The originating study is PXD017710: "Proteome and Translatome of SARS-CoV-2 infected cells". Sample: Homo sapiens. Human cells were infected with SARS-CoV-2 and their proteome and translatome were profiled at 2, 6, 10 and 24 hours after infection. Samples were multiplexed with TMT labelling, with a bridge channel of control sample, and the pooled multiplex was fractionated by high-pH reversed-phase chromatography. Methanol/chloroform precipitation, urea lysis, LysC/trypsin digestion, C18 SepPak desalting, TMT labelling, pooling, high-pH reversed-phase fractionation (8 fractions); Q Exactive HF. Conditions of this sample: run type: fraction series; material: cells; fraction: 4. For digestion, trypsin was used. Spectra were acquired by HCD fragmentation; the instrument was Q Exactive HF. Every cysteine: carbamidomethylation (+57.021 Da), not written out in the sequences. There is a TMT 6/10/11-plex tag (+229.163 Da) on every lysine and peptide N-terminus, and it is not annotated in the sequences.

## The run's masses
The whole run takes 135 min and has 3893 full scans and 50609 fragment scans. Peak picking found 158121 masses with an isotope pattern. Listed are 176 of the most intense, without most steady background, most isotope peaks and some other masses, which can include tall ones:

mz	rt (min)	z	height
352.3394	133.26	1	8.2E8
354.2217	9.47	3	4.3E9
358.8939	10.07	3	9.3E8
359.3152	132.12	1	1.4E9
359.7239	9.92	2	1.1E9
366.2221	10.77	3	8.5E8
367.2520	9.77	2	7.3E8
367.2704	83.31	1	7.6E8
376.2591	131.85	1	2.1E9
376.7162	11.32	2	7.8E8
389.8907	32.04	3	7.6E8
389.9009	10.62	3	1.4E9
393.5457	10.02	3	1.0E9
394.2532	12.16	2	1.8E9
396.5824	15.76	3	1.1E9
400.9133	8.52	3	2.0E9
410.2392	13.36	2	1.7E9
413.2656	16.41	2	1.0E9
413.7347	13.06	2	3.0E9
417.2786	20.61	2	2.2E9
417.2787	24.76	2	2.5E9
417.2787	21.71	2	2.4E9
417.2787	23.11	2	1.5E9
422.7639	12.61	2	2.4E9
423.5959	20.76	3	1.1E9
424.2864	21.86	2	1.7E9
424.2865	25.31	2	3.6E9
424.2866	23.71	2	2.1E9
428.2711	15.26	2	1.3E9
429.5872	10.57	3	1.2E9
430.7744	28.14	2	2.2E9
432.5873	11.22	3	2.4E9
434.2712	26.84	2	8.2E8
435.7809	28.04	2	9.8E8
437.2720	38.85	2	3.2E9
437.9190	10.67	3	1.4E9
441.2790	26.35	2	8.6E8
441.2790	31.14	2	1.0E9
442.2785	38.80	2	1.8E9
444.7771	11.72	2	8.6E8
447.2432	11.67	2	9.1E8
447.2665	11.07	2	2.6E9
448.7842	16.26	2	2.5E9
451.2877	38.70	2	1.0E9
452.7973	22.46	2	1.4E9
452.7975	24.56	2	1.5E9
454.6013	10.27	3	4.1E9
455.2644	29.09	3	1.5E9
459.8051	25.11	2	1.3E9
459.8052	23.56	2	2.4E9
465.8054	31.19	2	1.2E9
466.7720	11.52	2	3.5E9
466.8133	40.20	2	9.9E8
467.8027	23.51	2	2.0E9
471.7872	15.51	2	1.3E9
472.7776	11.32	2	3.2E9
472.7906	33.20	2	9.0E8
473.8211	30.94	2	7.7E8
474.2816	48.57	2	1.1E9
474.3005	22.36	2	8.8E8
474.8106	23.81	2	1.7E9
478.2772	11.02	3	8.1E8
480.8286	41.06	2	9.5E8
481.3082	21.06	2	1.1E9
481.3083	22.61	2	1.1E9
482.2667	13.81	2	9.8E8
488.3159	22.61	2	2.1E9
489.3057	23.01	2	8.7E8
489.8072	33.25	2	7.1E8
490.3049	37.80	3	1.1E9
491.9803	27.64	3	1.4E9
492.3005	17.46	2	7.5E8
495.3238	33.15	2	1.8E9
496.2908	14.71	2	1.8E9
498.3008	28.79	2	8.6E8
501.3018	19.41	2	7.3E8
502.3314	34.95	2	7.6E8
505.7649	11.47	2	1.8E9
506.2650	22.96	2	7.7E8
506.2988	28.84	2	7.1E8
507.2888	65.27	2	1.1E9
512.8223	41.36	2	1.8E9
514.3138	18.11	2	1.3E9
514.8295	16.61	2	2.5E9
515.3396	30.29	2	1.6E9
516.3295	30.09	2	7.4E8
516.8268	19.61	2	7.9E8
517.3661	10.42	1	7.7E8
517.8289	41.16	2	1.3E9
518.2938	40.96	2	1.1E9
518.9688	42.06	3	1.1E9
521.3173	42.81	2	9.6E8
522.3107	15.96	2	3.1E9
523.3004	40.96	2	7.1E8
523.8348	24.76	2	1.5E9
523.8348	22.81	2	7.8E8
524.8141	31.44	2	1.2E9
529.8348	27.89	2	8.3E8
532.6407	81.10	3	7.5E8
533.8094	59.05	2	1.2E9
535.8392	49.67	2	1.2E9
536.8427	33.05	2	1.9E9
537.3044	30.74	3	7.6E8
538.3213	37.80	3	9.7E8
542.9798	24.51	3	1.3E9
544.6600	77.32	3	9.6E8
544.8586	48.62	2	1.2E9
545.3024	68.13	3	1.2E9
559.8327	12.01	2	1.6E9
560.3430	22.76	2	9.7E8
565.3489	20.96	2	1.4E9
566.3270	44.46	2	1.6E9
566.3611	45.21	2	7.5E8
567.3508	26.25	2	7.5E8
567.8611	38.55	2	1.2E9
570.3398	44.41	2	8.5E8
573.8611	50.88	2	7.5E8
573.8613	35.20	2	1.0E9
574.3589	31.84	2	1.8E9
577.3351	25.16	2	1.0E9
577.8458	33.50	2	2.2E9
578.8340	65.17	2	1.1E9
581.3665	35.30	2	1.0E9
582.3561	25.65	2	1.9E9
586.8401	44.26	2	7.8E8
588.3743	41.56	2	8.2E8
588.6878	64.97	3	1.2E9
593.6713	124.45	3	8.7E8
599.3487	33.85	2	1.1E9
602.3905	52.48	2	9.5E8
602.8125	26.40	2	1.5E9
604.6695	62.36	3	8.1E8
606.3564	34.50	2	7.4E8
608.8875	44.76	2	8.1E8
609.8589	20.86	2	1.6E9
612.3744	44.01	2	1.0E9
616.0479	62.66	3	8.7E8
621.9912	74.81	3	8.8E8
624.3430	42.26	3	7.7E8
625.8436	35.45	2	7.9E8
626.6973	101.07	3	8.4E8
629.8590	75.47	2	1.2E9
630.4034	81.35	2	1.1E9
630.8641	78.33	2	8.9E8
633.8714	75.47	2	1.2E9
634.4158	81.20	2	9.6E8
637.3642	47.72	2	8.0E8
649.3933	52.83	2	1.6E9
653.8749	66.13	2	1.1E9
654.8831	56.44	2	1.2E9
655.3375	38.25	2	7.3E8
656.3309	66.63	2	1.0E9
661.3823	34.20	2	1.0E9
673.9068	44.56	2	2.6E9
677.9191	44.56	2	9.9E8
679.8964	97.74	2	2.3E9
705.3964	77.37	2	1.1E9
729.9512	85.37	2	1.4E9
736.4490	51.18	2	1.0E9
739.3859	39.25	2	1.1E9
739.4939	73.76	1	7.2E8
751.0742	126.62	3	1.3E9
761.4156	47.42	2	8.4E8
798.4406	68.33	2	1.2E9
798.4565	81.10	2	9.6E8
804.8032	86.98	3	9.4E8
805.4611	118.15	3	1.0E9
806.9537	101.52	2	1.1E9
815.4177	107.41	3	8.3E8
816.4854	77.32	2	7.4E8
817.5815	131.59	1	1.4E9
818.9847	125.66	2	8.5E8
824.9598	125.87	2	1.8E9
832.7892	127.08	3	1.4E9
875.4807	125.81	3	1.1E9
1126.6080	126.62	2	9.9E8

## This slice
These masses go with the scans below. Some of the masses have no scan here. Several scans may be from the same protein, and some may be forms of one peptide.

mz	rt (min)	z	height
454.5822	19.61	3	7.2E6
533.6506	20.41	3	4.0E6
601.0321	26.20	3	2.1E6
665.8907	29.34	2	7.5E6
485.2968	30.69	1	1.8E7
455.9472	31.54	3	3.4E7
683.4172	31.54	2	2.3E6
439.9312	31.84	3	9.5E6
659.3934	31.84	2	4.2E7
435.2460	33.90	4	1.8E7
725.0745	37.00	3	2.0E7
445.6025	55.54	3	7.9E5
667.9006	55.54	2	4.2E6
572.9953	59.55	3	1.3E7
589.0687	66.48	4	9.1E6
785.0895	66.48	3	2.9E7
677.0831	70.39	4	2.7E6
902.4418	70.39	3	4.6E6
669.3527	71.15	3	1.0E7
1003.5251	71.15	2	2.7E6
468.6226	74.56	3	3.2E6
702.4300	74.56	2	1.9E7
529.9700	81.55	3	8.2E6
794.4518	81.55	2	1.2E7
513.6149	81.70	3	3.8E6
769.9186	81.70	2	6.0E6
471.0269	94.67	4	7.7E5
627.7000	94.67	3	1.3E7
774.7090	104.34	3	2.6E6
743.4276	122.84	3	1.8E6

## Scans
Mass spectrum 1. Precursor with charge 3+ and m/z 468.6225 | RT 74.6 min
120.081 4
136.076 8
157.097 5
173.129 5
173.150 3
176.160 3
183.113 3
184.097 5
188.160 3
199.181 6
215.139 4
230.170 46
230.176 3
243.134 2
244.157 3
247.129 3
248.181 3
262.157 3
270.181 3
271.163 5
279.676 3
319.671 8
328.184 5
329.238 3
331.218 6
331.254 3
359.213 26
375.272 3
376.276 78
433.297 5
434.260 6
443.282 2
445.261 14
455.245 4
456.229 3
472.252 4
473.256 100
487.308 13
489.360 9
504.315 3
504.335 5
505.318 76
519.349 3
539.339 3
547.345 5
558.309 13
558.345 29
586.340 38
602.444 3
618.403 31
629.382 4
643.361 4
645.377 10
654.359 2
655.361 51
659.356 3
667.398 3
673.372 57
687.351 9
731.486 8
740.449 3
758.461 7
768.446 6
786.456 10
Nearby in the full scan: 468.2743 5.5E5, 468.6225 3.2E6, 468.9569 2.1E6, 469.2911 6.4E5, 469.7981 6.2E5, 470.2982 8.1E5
Fragment assignments:
m/z 215.139: int(LE-CO)
m/z 230.170: cleaved tag
m/z 243.134: int(LE)
m/z 244.157: y2-H2O++
m/z 331.218: a1
m/z 359.213: b1
m/z 376.276: y1
m/z 445.261: a2
m/z 455.245: b2-H2O
m/z 456.229: b2-NH3
m/z 473.256: b2
m/z 487.308: y2-H2O
m/z 505.318: y2
m/z 558.345: a3
m/z 586.340: b3
m/z 618.403: y3
m/z 645.377: a4
m/z 655.361: b4-H2O
m/z 673.372: b4
m/z 731.486: y4
m/z 758.461: a5
m/z 768.446: b5-H2O
m/z 786.456: b5
Proposed sequence: ENISLLEK
Assignment confidence: high

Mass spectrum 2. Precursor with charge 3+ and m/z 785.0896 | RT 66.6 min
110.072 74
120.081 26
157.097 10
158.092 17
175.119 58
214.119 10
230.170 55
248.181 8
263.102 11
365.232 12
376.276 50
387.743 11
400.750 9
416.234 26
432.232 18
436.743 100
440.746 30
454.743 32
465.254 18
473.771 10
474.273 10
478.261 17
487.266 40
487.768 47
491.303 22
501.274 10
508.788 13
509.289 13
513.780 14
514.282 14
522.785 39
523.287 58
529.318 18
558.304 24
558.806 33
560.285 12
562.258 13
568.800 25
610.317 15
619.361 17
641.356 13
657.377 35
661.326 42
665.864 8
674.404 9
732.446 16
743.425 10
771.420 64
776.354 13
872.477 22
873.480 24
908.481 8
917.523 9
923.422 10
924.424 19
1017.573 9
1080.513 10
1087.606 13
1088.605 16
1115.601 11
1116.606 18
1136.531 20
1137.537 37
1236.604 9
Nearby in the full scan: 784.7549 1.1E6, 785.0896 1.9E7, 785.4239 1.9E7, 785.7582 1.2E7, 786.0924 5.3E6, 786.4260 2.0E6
Fragment assignments:
m/z 110.072: Imm-H
m/z 230.170: cleaved tag
m/z 376.276: y1
m/z 416.234: b2
m/z 454.743: b6++
m/z 474.273: y2-NH3
m/z 491.303: y2
m/z 529.318: b3
m/z 560.285: b8-NH3++
m/z 568.800: b8++
m/z 610.317: b9-H2O++
m/z 619.361: y3
m/z 657.377: b4
m/z 732.446: y4
m/z 743.425: a5
m/z 771.420: b5
m/z 908.481: b6
m/z 917.523: y6
Proposed sequence: ADLQNHLDTAQNALQDK
Assignment confidence: high
Probably co-isolated: RGTGGVDTAAVGGVFDVSNADR, 3+, precursor 784.07. Ions: y1 175.119, y5 562.258, y6 661.326, y7 776.354, b7 872.477, y8 923.422, b10 1115.601, y11 1136.531

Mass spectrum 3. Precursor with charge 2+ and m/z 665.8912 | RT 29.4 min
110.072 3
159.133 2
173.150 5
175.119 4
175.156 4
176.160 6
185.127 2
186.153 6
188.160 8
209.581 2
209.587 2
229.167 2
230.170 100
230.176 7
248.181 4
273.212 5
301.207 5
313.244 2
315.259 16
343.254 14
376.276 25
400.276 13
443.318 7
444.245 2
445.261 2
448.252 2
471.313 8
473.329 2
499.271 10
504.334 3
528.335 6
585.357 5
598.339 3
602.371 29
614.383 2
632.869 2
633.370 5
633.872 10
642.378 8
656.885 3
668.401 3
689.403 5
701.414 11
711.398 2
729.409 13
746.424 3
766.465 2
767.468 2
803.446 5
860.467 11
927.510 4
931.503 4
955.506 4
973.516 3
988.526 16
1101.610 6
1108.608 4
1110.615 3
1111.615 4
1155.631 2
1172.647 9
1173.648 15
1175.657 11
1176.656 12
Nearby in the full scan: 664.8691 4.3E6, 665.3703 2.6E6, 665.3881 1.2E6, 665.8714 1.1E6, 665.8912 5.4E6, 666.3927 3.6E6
Fragment assignments:
m/z 230.170: cleaved tag
m/z 315.259: a1
m/z 343.254: b1
m/z 376.276: y1
m/z 400.276: b2
m/z 443.318: a3
m/z 471.313: b3
m/z 528.335: b4
m/z 585.357: b5
m/z 602.371: y3
m/z 614.383: a6
m/z 642.378: b6
m/z 656.885: prec-H2O++
m/z 689.403: y4
m/z 701.414: a7
m/z 711.398: b7-H2O
m/z 729.409: b7
m/z 746.424: y5
m/z 803.446: y6
m/z 860.467: y7
m/z 927.510: a9
m/z 931.503: y8
m/z 955.506: b9
m/z 988.526: y9
Proposed sequence: LGAGGGSPEK
Assignment confidence: high

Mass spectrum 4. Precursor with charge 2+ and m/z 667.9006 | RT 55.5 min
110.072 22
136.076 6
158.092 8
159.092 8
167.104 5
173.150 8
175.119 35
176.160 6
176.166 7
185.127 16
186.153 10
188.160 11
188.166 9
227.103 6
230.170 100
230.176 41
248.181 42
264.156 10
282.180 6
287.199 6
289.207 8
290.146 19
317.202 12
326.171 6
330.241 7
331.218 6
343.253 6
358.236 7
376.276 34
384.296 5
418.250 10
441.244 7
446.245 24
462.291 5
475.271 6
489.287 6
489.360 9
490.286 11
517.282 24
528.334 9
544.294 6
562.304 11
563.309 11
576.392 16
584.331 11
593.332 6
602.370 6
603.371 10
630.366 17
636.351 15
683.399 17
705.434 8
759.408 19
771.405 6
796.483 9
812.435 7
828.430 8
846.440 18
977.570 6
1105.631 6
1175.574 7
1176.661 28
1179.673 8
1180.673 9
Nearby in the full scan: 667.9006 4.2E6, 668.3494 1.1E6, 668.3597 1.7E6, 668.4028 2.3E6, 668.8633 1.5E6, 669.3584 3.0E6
Fragment assignments:
m/z 230.170: cleaved tag
m/z 289.207: a1
m/z 317.202: b1
m/z 376.276: y1
m/z 418.250: a2
m/z 446.245: b2
m/z 489.287: a3
m/z 489.360: y2
m/z 517.282: b3
m/z 576.392: y3
m/z 602.370: a4
m/z 630.366: b4
m/z 705.434: y4
m/z 759.408: b5
m/z 828.430: b6-H2O
m/z 846.440: b6
Proposed sequence: SEALESIK
Assignment confidence: high

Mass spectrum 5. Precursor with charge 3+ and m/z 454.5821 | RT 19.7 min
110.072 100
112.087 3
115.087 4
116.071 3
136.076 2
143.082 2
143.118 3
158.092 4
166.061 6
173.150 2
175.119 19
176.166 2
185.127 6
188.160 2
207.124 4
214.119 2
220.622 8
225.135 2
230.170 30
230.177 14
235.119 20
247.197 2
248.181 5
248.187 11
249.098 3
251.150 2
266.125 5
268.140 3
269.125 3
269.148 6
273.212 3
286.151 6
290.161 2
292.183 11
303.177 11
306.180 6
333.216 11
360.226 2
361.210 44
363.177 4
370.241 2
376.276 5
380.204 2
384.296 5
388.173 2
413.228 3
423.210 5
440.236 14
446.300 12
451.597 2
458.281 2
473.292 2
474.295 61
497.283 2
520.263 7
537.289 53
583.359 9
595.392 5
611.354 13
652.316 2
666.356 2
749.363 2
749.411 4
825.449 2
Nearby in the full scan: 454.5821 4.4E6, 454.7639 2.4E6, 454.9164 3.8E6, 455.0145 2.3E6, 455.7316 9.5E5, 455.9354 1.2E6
Fragment assignments:
m/z 110.072: Imm-H
m/z 112.087: Imm-R-NH3
m/z 158.092: y1-NH3
m/z 175.119: y1
m/z 207.124: int(PH-CO)
m/z 220.622: y3++
m/z 230.170: cleaved tag
m/z 235.119: int(PH)
m/z 251.150: int(LH)
m/z 266.125: int(HQ)
m/z 269.148: y4++
m/z 286.151: y2-NH3
m/z 303.177: y2
m/z 306.180: b3++
m/z 333.216: a1
m/z 361.210: b1
m/z 363.177: int(PHQ)
m/z 413.228: b5++
m/z 423.210: y3-NH3
m/z 440.236: y3
m/z 446.300: a2
m/z 474.295: b2
m/z 520.263: y4-NH3
m/z 537.289: y4
m/z 583.359: a3
m/z 611.354: b3
m/z 652.316: y5
m/z 825.449: b5
Proposed sequence: MLHVDPHQR
Assignment confidence: high

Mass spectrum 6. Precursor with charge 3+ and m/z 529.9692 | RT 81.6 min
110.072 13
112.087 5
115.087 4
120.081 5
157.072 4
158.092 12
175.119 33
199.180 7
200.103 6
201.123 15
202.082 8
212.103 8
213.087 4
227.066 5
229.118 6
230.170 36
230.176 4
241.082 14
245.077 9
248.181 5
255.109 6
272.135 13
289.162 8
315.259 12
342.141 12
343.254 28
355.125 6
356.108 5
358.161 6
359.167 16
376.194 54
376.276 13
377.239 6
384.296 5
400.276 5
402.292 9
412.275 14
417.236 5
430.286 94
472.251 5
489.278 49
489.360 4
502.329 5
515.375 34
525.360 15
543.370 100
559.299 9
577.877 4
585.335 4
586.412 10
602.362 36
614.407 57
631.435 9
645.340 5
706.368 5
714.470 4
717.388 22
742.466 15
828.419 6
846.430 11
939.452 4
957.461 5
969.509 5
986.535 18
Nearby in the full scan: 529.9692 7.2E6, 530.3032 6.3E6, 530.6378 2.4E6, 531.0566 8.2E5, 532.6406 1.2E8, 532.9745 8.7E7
Fragment assignments:
m/z 112.087: Imm-R-NH3
m/z 158.092: y1-NH3
m/z 175.119: y1
m/z 200.103: int(AQ)
m/z 201.123: int(SL)
m/z 202.082: int(SN)
m/z 227.066: int(ED-H2O)
m/z 229.118: int(DL)
m/z 230.170: cleaved tag
m/z 245.077: int(ED)
m/z 272.135: y2-NH3
m/z 289.162: y2
m/z 315.259: a1
m/z 343.254: b1
m/z 358.161: int(EDL)
m/z 359.167: y3-NH3
m/z 376.194: y3
m/z 402.292: a2
m/z 412.275: b2-H2O
m/z 430.286: b2
m/z 472.251: y4-NH3
m/z 489.278: y4
m/z 515.375: a3
m/z 525.360: b3-H2O
m/z 543.370: b3
m/z 585.335: y5-NH3
m/z 586.412: a4
m/z 602.362: y5
m/z 614.407: b4
m/z 714.470: a5
m/z 717.388: y6
m/z 742.466: b5
m/z 828.419: y7-H2O
m/z 846.430: y7
m/z 957.461: y8-NH3
m/z 969.509: b7-NH3
m/z 986.535: b7
Proposed sequence: LSLAQEDLISNR
Assignment confidence: high

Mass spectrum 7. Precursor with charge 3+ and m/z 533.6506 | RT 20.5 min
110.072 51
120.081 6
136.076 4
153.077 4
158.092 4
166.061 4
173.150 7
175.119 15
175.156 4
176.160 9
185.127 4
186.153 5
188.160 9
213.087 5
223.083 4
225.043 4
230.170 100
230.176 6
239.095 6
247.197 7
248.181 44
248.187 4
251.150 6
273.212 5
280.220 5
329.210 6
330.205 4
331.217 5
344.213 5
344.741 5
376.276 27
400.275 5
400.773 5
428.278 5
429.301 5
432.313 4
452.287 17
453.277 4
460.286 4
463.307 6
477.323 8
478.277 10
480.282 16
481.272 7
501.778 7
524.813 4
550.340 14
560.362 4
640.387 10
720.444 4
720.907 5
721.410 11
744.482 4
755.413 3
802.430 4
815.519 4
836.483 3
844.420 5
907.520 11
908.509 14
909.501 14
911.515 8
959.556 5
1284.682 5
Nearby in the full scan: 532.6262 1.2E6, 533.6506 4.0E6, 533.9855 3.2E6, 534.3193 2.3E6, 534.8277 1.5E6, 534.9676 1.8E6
Fragment assignments:
m/z 136.076: Imm-Y
m/z 230.170: cleaved tag
m/z 376.276: y1
m/z 477.323: y2
m/z 480.282: b4++
m/z 640.387: y3
m/z 755.413: y4
m/z 959.556: b4
Proposed sequence: KEQDYTK
Assignment confidence: fairly high

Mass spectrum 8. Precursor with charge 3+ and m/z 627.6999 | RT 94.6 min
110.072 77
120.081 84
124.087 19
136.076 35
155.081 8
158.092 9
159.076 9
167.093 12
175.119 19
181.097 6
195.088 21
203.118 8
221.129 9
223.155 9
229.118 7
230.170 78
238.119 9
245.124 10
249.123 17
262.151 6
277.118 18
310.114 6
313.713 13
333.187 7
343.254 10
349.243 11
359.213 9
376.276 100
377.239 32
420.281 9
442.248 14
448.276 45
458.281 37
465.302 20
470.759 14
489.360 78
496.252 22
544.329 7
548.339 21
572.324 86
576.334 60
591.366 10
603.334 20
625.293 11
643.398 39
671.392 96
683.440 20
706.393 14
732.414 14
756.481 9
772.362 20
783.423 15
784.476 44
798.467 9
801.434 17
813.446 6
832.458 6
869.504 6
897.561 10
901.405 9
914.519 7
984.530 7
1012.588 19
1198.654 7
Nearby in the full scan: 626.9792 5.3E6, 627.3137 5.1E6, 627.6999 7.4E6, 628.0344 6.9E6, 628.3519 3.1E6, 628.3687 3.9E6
Fragment assignments:
m/z 110.072: Imm-H
m/z 167.093: int(GH-CO)
m/z 195.088: int(GH)
m/z 229.118: int(LD)
m/z 230.170: cleaved tag
m/z 310.114: int(DGH)
m/z 313.713: y3++
m/z 343.254: b1
m/z 376.276: y1
m/z 458.281: b2
m/z 489.360: y2
m/z 544.329: a3
m/z 572.324: b3
m/z 643.398: a4
m/z 671.392: b4
m/z 683.440: y4
m/z 756.481: a5
m/z 784.476: b5
m/z 798.467: y5
m/z 869.504: y6
m/z 897.561: b6
m/z 984.530: y7
m/z 1012.588: b7
m/z 1198.654: b9
Proposed sequence: LDNVLLDADGHIK
Assignment confidence: high
Probably co-isolated: EPFPTIYVDSQK, 3+, precursor 628.02. Ions: y3 591.366, b3 603.334, y4 706.393, b5 801.434, b6 914.519

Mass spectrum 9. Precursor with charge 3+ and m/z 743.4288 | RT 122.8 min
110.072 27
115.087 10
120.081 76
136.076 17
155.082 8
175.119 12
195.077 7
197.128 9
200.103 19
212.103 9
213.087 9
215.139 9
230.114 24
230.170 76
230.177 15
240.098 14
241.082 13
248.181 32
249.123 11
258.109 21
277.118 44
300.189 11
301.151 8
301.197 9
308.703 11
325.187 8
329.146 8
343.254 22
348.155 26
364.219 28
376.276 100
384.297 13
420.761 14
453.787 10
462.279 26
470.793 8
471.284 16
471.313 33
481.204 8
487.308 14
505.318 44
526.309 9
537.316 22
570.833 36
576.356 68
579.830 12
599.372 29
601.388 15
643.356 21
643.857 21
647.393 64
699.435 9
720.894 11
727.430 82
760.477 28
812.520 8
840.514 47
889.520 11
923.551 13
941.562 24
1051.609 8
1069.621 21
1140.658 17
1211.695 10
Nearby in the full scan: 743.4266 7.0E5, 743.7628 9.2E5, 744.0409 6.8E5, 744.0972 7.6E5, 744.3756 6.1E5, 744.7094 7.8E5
Fragment assignments:
m/z 197.128: int(LT-H2O)
m/z 200.103: int(QA)
m/z 212.103: int(TQ-H2O)
m/z 215.139: int(LT)
m/z 230.114: int(TQ)
m/z 230.170: cleaved tag
m/z 240.098: int(QE-H2O)
m/z 258.109: int(QE)
m/z 301.151: int(TQA)
m/z 329.146: int(AQE)
m/z 343.254: b1
m/z 376.276: y1
m/z 471.313: b2
m/z 487.308: y2-H2O
m/z 505.318: y2
m/z 576.356: y3
m/z 599.372: b3
m/z 647.393: y4
m/z 699.435: a4
m/z 727.430: b4
m/z 760.477: y5
m/z 812.520: a5
m/z 840.514: b5
m/z 889.520: y6
m/z 923.551: b6-H2O
m/z 941.562: b6
m/z 1051.609: b7-H2O
m/z 1069.621: b7
m/z 1140.658: b8
m/z 1211.695: b9
Proposed sequence: LQQQLTQAAQELAAEK
Assignment confidence: high

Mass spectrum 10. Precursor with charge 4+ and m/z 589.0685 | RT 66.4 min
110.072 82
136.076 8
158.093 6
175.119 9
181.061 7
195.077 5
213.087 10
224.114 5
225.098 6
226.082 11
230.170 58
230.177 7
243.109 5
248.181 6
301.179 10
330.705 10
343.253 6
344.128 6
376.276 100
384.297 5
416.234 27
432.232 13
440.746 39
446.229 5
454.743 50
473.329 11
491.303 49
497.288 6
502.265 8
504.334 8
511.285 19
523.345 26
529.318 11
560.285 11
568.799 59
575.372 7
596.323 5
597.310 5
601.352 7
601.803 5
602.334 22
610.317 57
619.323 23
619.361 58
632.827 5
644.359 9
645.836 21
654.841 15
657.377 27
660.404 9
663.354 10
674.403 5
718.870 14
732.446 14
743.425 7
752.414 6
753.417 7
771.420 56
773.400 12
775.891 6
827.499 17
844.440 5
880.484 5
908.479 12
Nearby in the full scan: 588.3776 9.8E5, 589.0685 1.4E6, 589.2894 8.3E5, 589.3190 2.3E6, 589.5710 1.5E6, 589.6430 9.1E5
The same neutral mass as scan 2, at another charge and at about the same time. The peaks in common include that scan's b5, b6, b6++, b8++, y1, y2, y3 and y4.
Fragment assignments:
m/z 110.072: Imm-H
m/z 230.170: cleaved tag
m/z 243.109: int(QN)
m/z 301.179: y3-H2O++
m/z 376.276: y1
m/z 416.234: b2
m/z 446.229: b6-NH3++
m/z 454.743: b6++
m/z 491.303: y2
m/z 511.285: b7++
m/z 529.318: b3
m/z 560.285: b8-NH3++
m/z 568.799: b8++
m/z 601.352: y3-H2O
m/z 602.334: y3-NH3
m/z 610.317: b9-H2O++
m/z 619.323: b9++
m/z 619.361: y3
m/z 645.836: b10-H2O++
m/z 654.841: b10++
m/z 657.377: b4
m/z 718.870: b11++
m/z 732.446: y4
m/z 743.425: a5
m/z 753.417: b5-H2O
m/z 771.420: b5
m/z 775.891: b12++
m/z 880.484: a6
m/z 908.479: b6
Proposed sequence: ADLQNHLDTAQNALQDK
Assignment confidence: high

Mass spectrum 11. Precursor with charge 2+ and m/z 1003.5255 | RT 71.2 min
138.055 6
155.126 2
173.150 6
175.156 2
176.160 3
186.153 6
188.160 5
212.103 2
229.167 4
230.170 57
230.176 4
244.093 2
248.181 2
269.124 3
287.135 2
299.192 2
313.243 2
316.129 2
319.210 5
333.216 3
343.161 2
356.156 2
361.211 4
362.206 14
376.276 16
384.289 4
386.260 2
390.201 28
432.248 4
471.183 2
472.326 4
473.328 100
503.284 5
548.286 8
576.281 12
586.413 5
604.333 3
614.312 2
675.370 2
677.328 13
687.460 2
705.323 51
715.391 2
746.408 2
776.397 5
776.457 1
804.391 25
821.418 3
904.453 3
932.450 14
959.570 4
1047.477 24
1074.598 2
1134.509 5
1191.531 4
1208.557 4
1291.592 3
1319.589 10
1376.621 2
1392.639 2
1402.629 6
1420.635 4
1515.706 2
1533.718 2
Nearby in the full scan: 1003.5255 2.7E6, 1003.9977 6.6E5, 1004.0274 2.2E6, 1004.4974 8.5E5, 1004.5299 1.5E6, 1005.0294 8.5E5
Fragment assignments:
m/z 230.170: cleaved tag
m/z 244.093: int(QD)
m/z 269.124: int(GQT-H2O)
m/z 287.135: int(GQT)
m/z 316.129: int(WE)
m/z 343.161: int(VQD)
m/z 362.206: a1
m/z 376.276: y1
m/z 390.201: b1
m/z 473.328: y2
m/z 548.286: a2
m/z 576.281: b2
m/z 586.413: y3
m/z 677.328: a3
m/z 687.460: y4
m/z 705.323: b3
m/z 776.397: a4
m/z 804.391: b4
m/z 904.453: a5
m/z 932.450: b5
m/z 959.570: y7
m/z 1047.477: b6
m/z 1074.598: y8
m/z 1134.509: b7
m/z 1191.531: b8
m/z 1291.592: a9
m/z 1319.589: b9
m/z 1392.639: a10
m/z 1402.629: b10-H2O
m/z 1420.635: b10
m/z 1515.706: b11-H2O
m/z 1533.718: b11
Proposed sequence: CWEVQDSGQTIPK
Assignment confidence: high

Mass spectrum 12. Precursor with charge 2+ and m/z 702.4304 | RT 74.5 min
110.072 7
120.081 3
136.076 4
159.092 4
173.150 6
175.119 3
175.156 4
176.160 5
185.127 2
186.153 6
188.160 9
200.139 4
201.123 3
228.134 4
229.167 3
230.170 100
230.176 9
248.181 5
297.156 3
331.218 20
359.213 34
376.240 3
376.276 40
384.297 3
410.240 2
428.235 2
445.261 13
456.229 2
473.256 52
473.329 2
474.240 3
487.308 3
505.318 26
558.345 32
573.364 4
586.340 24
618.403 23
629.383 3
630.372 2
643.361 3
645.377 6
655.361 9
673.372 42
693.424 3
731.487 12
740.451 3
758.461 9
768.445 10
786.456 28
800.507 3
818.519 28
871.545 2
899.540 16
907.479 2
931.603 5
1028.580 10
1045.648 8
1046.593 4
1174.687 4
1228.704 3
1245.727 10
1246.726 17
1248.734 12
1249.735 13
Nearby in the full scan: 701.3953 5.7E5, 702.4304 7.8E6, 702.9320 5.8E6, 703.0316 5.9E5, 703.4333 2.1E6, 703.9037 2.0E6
The same neutral mass as scan 1, at another charge and at about the same time. Shared peaks include scan 1's b2, b3, b4, b5, y1, y2, y3 and y4.
Fragment assignments:
m/z 200.139: int(NI-CO)
m/z 201.123: int(IS)
m/z 228.134: int(NI)
m/z 230.170: cleaved tag
m/z 331.218: a1
m/z 359.213: b1
m/z 376.276: y1
m/z 445.261: a2
m/z 456.229: b2-NH3
m/z 473.256: b2
m/z 487.308: y2-H2O
m/z 505.318: y2
m/z 558.345: a3
m/z 586.340: b3
m/z 618.403: y3
m/z 645.377: a4
m/z 655.361: b4-H2O
m/z 673.372: b4
m/z 693.424: prec-H2O++
m/z 731.487: y4
m/z 758.461: a5
m/z 768.445: b5-H2O
m/z 786.456: b5
m/z 800.507: y5-H2O
m/z 818.519: y5
m/z 871.545: a6
m/z 899.540: b6
m/z 931.603: y6
m/z 1028.580: b7
m/z 1045.648: y7
Proposed sequence: ENISLLEK
Assignment confidence: high

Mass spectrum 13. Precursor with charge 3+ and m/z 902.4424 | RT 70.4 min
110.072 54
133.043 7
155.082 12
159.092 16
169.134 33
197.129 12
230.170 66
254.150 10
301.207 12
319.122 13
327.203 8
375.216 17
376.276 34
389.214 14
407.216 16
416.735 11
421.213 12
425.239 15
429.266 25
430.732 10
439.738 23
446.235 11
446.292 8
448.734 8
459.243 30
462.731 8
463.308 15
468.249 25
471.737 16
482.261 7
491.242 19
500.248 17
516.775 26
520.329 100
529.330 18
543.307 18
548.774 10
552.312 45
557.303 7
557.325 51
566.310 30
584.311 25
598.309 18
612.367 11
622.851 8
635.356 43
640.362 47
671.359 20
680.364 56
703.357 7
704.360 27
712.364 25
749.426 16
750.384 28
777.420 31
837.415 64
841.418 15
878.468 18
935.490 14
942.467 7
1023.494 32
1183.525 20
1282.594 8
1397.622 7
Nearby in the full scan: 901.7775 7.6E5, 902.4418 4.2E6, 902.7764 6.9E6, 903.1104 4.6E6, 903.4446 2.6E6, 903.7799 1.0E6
Fragment assignments:
m/z 110.072: Imm-H
m/z 133.043: Imm-C(cam)
m/z 155.082: int(GP)
m/z 159.092: Imm-W
m/z 169.134: int(PV-CO)
m/z 197.129: int(PV)
m/z 230.170: cleaved tag
m/z 254.150: int(GPV)
m/z 301.207: b1
m/z 376.276: y1
m/z 421.213: b5++
m/z 425.239: int(PVLD)
m/z 429.266: b2
m/z 462.731: b6-H2O++
m/z 463.308: y2
m/z 471.737: b6++
m/z 491.242: b7-H2O++
m/z 500.248: b7++
m/z 520.329: y3
m/z 529.330: a3
m/z 548.774: b8++
m/z 557.325: b3
m/z 598.309: b9++
m/z 635.356: y4
m/z 640.362: b4-CH4SO
m/z 703.357: b11-H2O++
m/z 704.360: b4
m/z 712.364: b11++
m/z 750.384: y5
m/z 777.420: b5-CH4SO
m/z 837.415: y6
m/z 841.418: b5
m/z 878.468: b6-CH4SO
m/z 935.490: b7-CH4SO
m/z 942.467: b6
m/z 1023.494: y7
m/z 1183.525: y8
m/z 1282.594: y9
m/z 1397.622: y10
Proposed sequence: AQQM(ox)HTGPVLDVCWSDDGSK
Assignment confidence: high

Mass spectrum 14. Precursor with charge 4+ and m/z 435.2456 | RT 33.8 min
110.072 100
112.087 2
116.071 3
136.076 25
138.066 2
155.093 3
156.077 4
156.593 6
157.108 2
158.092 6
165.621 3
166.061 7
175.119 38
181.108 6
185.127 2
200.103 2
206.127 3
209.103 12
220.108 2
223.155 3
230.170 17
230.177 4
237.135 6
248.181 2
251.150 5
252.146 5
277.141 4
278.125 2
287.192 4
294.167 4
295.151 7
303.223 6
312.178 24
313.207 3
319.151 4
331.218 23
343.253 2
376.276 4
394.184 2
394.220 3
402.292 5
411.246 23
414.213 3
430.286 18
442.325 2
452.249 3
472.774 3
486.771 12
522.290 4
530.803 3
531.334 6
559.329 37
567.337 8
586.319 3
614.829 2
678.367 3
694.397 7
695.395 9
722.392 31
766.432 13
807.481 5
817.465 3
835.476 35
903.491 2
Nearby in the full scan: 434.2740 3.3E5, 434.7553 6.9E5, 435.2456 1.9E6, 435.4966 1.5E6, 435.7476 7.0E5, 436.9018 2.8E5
Fragment assignments:
m/z 110.072: Imm-H
m/z 112.087: Imm-R-NH3
m/z 136.076: Imm-Y
m/z 156.593: y2++
m/z 157.108: y1-H2O
m/z 158.092: y1-NH3
m/z 175.119: y1
m/z 181.108: int(HA-CO)
m/z 200.103: int(AQ)
m/z 206.127: y3++
m/z 209.103: int(HA)
m/z 223.155: int(LH-CO)
m/z 230.170: cleaved tag
m/z 237.135: int(VH)
m/z 251.150: int(LH)
m/z 294.167: y2-H2O
m/z 295.151: y2-NH3
m/z 303.223: a1
m/z 312.178: y2
m/z 331.218: b1
m/z 394.184: int(HAQG)
m/z 394.220: y3-NH3
m/z 402.292: a2
m/z 411.246: y3
m/z 414.213: int(YLH)
m/z 430.286: b2
m/z 452.249: y8++
m/z 486.771: b6++
m/z 522.290: b7++
m/z 531.334: a3
m/z 559.329: b3
m/z 567.337: y5
m/z 586.319: b8++
m/z 614.829: b9++
m/z 678.367: y6-NH3
m/z 694.397: a4
m/z 695.395: y6
m/z 722.392: b4
m/z 766.432: y7
m/z 807.481: a5
m/z 817.465: b5-H2O
m/z 835.476: b5
m/z 903.491: y8
Proposed sequence: TVEYLHAQGVVHR
Assignment confidence: high

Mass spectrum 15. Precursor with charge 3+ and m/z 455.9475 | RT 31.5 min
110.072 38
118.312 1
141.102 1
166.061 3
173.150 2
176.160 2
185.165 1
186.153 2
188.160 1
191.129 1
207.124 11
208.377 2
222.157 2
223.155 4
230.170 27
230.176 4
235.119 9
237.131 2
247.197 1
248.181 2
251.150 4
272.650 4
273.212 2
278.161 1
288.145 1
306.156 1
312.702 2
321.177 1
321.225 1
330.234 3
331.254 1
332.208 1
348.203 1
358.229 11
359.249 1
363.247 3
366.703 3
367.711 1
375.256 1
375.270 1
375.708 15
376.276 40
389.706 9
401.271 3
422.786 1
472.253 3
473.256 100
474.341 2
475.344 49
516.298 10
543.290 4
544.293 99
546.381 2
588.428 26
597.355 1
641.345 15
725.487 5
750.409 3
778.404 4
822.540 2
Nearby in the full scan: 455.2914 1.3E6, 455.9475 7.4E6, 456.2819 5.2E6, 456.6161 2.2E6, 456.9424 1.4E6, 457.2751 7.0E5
Fragment assignments:
m/z 110.072: Imm-H
m/z 207.124: int(PH-CO)
m/z 223.155: int(HL-CO)
m/z 230.170: cleaved tag
m/z 235.119: int(PH)
m/z 251.150: int(HL)
m/z 306.156: int(APH)
m/z 330.234: a1
m/z 348.203: int(PHL)
m/z 358.229: b1
m/z 359.249: y1-NH3
m/z 363.247: y4++
m/z 376.276: y1
m/z 389.706: b5++
m/z 473.256: b2
m/z 475.344: y2
m/z 516.298: a3
m/z 544.293: b3
m/z 588.428: y3
m/z 641.345: b4
m/z 725.487: y4
m/z 750.409: a5
m/z 778.404: b5
m/z 822.540: y5
Proposed sequence: QDAPHLVK
Assignment confidence: high

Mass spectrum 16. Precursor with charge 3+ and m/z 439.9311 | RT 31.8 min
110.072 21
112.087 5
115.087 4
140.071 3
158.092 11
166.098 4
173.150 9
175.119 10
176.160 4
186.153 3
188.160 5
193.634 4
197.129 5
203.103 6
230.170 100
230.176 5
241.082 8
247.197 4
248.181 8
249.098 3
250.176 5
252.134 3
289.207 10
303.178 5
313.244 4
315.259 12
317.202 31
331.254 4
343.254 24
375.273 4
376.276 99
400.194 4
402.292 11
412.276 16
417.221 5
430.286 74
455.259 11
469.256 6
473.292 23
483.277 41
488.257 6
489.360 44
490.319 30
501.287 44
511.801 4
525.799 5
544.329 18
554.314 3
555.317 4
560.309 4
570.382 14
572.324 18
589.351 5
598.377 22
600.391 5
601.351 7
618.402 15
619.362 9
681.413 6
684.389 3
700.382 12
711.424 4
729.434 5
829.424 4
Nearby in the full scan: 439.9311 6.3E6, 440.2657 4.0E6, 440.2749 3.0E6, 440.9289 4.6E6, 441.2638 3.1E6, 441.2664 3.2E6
Fragment assignments:
m/z 230.170: cleaved tag
m/z 289.207: a1
m/z 317.202: b1
m/z 376.276: y1
m/z 473.292: a3
m/z 483.277: b3-H2O
m/z 489.360: y2
m/z 501.287: b3
m/z 544.329: a4
m/z 554.314: b4-H2O
m/z 572.324: b4
m/z 600.391: y3-H2O
m/z 618.402: y3
m/z 700.382: b5
m/z 729.434: y4-NH3
m/z 829.424: b6
Proposed sequence: SPSAQELK
Assignment confidence: high

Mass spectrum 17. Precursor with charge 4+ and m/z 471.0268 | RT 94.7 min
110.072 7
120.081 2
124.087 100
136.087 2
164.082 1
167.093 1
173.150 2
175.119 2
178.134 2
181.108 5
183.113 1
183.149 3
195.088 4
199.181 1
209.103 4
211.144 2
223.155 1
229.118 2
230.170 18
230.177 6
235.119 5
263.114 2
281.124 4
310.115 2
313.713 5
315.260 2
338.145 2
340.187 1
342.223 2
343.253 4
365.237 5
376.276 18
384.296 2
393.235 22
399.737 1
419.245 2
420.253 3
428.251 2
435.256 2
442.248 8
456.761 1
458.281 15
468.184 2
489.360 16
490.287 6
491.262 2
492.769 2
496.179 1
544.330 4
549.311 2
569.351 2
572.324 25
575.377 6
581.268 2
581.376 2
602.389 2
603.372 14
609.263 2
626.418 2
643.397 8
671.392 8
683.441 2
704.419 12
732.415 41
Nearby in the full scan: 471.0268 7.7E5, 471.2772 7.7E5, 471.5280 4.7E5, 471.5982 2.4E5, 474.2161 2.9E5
Same neutral mass as scan 8, in a different charge state and at about the same time. The peaks in common include that scan's b1, b2, b3, b4, y1, y2, y3++ and y4.
Fragment assignments:
m/z 110.072: Imm-H
m/z 230.170: cleaved tag
m/z 310.115: int(DGH)
m/z 313.713: y3++
m/z 315.260: a1
m/z 342.223: y4++
m/z 343.253: b1
m/z 376.276: y1
m/z 399.737: y5++
m/z 435.256: y6++
m/z 458.281: b2
m/z 489.360: y2
m/z 492.769: y7++
m/z 544.330: a3
m/z 549.311: y8++
m/z 572.324: b3
m/z 626.418: y3
m/z 643.397: a4
m/z 671.392: b4
m/z 683.441: y4
Proposed sequence: LDNVLLDADGHIK
Assignment confidence: high

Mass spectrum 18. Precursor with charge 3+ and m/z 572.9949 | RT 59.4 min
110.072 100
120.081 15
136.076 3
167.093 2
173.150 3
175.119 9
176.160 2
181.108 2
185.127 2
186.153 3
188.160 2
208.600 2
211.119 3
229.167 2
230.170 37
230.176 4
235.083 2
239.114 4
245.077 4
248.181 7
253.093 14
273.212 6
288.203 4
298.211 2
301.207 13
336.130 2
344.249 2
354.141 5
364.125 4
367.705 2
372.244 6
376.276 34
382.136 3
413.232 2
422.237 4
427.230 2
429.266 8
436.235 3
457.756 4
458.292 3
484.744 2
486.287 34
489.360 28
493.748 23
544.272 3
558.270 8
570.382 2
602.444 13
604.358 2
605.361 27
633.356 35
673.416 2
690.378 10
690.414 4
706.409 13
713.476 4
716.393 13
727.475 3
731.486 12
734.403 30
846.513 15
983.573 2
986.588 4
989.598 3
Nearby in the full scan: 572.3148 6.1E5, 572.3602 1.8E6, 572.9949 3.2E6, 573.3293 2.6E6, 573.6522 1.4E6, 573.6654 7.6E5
Fragment assignments:
m/z 110.072: Imm-H
m/z 120.081: Imm-F
m/z 211.119: int(TH-CO)
m/z 230.170: cleaved tag
m/z 239.114: int(TH)
m/z 245.077: int(DE)
m/z 253.093: int(HD)
m/z 273.212: a1
m/z 301.207: b1
m/z 336.130: int(THD-H2O)
m/z 344.249: a2
m/z 354.141: int(THD)
m/z 364.125: int(HDE-H2O)
m/z 372.244: b2
m/z 376.276: y1
m/z 382.136: int(HDE)
m/z 427.230: b7-H2O++
m/z 429.266: b3
m/z 436.235: b7++
m/z 458.292: a4
m/z 484.744: b8-H2O++
m/z 486.287: b4
m/z 489.360: y2
m/z 493.748: b8++
m/z 558.270: b9++
m/z 602.444: y3
m/z 605.361: a5
m/z 633.356: b5
m/z 706.409: a6
m/z 713.476: y4-H2O
m/z 716.393: b6-H2O
m/z 731.486: y4
m/z 734.403: b6
m/z 846.513: y5
m/z 983.573: y6
Proposed sequence: AAGGFTHDELLK
Assignment confidence: high

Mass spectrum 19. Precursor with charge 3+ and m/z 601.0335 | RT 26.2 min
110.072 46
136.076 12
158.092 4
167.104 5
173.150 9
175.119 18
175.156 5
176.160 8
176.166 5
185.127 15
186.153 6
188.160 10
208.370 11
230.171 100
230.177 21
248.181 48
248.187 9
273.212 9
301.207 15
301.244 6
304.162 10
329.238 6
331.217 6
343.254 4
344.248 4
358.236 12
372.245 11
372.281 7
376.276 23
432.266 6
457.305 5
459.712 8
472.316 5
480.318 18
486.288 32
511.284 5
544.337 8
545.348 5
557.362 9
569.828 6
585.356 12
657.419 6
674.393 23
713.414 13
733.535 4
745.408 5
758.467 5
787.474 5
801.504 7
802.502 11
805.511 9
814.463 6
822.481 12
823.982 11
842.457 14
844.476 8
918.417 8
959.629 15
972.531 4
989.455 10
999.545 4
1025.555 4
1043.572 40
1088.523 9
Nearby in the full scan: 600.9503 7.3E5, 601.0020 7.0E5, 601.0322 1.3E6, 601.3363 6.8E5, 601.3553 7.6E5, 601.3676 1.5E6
Fragment assignments:
m/z 230.171: cleaved tag
m/z 273.212: a1
m/z 301.207: b1
m/z 344.248: a2
m/z 372.245: b2
m/z 376.276: y1
m/z 480.318: y4++
m/z 486.288: b3
m/z 557.362: a4
m/z 585.356: b4
m/z 713.414: b5
m/z 733.535: y2
m/z 814.463: a6
m/z 842.457: b6
m/z 959.629: y4
Proposed sequence: AANVQEPEKK
Assignment confidence: high
Probably co-isolated: HGSYEDAVHSGALND, 3+, precursor 600.95. Ions: b3 511.284, b6 918.417, b7 989.455, b8 1088.523

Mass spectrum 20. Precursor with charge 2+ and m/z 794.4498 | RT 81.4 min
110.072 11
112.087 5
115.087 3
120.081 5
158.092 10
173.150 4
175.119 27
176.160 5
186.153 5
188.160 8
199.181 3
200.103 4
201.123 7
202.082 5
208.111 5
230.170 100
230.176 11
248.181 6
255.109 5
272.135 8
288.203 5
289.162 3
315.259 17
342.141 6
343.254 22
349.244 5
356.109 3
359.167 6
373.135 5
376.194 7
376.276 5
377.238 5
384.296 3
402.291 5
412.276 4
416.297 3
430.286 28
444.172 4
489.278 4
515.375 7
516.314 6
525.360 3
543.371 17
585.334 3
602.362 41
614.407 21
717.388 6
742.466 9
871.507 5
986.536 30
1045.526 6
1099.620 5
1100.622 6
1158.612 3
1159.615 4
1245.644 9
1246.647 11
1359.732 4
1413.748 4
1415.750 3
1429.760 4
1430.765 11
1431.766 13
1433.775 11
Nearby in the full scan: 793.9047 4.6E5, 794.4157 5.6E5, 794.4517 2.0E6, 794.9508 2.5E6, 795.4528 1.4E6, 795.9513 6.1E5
Same neutral mass as scan 6, at another charge and at about the same time. The peaks in common include that scan's b5, b7, y1, y2, y3, y4, y5 and y6.
Fragment assignments:
m/z 112.087: Imm-R-NH3
m/z 158.092: y1-NH3
m/z 175.119: y1
m/z 200.103: int(AQ)
m/z 201.123: int(SL)
m/z 202.082: int(SN)
m/z 230.170: cleaved tag
m/z 272.135: y2-NH3
m/z 289.162: y2
m/z 315.259: a1
m/z 343.254: b1
m/z 359.167: y3-NH3
m/z 373.135: int(QED)
m/z 376.194: y3
m/z 402.291: a2
m/z 412.276: b2-H2O
m/z 430.286: b2
m/z 444.172: int(AQED)
m/z 489.278: y4
m/z 515.375: a3
m/z 525.360: b3-H2O
m/z 543.371: b3
m/z 585.334: y5-NH3
m/z 602.362: y5
m/z 614.407: b4
m/z 717.388: y6
m/z 742.466: b5
m/z 871.507: b6
m/z 986.536: b7
m/z 1045.526: y9
m/z 1099.620: b8
m/z 1100.622: b8 isotope
m/z 1158.612: y10
m/z 1159.615: y10 isotope
m/z 1245.644: y11
m/z 1246.647: y11 isotope
Proposed sequence: LSLAQEDLISNR
Assignment confidence: high

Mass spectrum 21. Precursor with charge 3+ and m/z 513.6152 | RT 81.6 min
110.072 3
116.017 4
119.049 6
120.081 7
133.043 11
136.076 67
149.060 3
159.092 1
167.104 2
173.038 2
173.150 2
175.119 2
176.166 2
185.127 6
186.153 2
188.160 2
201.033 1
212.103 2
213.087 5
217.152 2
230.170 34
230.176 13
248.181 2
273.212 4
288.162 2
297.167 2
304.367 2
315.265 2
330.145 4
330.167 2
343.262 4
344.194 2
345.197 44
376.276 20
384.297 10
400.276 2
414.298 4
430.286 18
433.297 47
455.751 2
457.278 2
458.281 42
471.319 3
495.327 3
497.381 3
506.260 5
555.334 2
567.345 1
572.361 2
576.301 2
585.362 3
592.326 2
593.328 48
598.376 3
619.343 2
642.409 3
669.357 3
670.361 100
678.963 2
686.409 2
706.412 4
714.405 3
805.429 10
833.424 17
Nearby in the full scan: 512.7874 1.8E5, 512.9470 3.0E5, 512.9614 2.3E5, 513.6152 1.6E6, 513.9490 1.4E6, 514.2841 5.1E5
Fragment assignments:
m/z 133.043: Imm-C(cam)
m/z 136.076: Imm-Y
m/z 213.087: int(PD)
m/z 217.152: y2++
m/z 230.170: cleaved tag
m/z 297.167: y3++
m/z 345.197: b1
m/z 376.276: y1
m/z 430.286: a2
m/z 433.297: y2
m/z 458.281: b2
m/z 555.334: b3
m/z 576.301: y3-NH3
m/z 593.328: y3
m/z 670.361: b4
m/z 706.412: y4
m/z 805.429: a5
m/z 833.424: b5
Proposed sequence: DIPDYLCGK
Assignment confidence: high

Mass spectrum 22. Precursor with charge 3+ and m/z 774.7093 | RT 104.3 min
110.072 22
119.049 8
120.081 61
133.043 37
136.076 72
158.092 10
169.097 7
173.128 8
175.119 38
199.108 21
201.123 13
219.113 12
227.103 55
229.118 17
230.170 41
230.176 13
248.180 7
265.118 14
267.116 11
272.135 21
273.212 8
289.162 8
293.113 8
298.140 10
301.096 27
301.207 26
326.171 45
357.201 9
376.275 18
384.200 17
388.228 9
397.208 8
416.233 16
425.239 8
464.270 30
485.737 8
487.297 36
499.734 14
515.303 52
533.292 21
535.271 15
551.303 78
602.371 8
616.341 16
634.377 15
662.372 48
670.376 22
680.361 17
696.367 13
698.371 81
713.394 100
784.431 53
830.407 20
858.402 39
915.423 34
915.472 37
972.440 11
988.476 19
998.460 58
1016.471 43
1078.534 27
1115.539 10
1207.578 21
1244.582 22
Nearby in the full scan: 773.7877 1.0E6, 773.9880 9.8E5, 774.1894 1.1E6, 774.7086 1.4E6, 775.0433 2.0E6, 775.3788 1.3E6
Fragment assignments:
m/z 120.081: Imm-F
m/z 133.043: Imm-C(cam)
m/z 136.076: Imm-Y
m/z 158.092: y1-NH3
m/z 169.097: int(AP)
m/z 173.128: int(TV-CO)
m/z 175.119: y1
m/z 199.108: int(PE-CO)
m/z 201.123: int(TV)
m/z 227.103: int(PE)
m/z 229.118: int(VE)
m/z 230.170: cleaved tag
m/z 265.118: int(EY-CO)
m/z 272.135: y2-NH3
m/z 273.212: a1
m/z 289.162: y2
m/z 293.113: int(EY)
m/z 298.140: int(APE)
m/z 301.207: b1
m/z 326.171: int(PEV)
m/z 357.201: y6++
m/z 388.228: y3
m/z 397.208: int(APEV)
m/z 425.239: int(PEVV)
m/z 464.270: b2
m/z 487.297: y4
m/z 533.292: b3-H2O
m/z 551.303: b3
m/z 616.341: y5
m/z 670.376: a4
m/z 680.361: b4-H2O
m/z 696.367: y6-NH3
m/z 698.371: b4
m/z 713.394: y6
m/z 784.431: y7
m/z 830.407: a5
m/z 858.402: b5
m/z 915.423: b6
m/z 915.472: y8
m/z 988.476: a7
m/z 998.460: b7-H2O
m/z 1016.471: b7
m/z 1078.534: y9
m/z 1115.539: b8
m/z 1207.578: y10
m/z 1244.582: b9
Proposed sequence: AYSFCGTVEYMAPEVVNR
Assignment confidence: high

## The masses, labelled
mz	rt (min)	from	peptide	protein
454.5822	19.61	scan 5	MLHVDPHQR	RPS6KA3 (or a close relative)
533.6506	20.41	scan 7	KEQDYTK	EEA1
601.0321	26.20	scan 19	AANVQEPEKK	RRP1
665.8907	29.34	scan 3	LGAGGGSPEK	STUB1
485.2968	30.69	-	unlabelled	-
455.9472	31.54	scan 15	QDAPHLVK	RPS6KA3
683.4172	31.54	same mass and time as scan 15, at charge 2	QDAPHLVK	RPS6KA3
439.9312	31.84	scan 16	SPSAQELK	STUB1 (or a close relative)
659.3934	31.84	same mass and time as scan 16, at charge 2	SPSAQELK	STUB1 (or a close relative)
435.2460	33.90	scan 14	TVEYLHAQGVVHR	RPS6KA3
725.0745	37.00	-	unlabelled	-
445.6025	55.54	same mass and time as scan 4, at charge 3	SEALESIK	EEA1
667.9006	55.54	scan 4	SEALESIK	EEA1
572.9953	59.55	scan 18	AAGGFTHDELLK	RRP1
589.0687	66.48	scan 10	ADLQNHLDTAQNALQDK	EEA1
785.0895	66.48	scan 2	ADLQNHLDTAQNALQDK	EEA1
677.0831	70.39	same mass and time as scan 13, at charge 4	AQQM(ox)HTGPVLDVCWSDDGSK	RAE1
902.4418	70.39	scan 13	AQQM(ox)HTGPVLDVCWSDDGSK	RAE1
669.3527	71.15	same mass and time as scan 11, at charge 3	CWEVQDSGQTIPK	RAE1
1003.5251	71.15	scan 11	CWEVQDSGQTIPK	RAE1
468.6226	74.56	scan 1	ENISLLEK	EEA1
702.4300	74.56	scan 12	ENISLLEK	EEA1
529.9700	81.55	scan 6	LSLAQEDLISNR	EEA1
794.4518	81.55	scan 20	LSLAQEDLISNR	EEA1
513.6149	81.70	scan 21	DIPDYLCGK	STUB1
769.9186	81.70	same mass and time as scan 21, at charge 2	DIPDYLCGK	STUB1
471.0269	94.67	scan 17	LDNVLLDADGHIK	PRKCZ
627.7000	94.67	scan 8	LDNVLLDADGHIK	PRKCZ
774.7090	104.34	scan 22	AYSFCGTVEYMAPEVVNR	RPS6KA3 (or a close relative)
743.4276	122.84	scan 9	LQQQLTQAAQELAAEK	EEA1

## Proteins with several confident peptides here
- Scans 1, 2, 4, 6, 7, 9, 10, 12 and 20: 6 peptides of Early endosome antigen 1 (EEA1, Q15075). These scans cover residues 314-320, 537-544, 663-679, 792-799, 996-1011 and 1056-1067 of its 1411 residues.
- Scans 3, 16 and 21: 3 peptides of E3 ubiquitin-protein ligase CHIP (STUB1, Q9UNE7). These scans cover residues 13-30 and 226-234 of its 303 residues. 1 of the peptides could also come from a close relative.
- Scans 5, 14, 15 and 22: 4 peptides of Ribosomal protein S6 kinase alpha-3 (RPS6KA3, P51812). These scans cover residues 225-242, 526-538, 659-667 and 693-700 of its 740 residues. 2 of the peptides could also come from a close relative.
- Scans 11 and 13: 2 peptides of mRNA export factor RAE1 (RAE1, P78406). These scans cover residues 68-100 of its 368 residues.
- Scans 18 and 19: 2 peptides of Ribosomal RNA processing protein 1 homolog A (RRP1, P56182). These scans cover residues 43-54 and 447-456 of its 461 residues.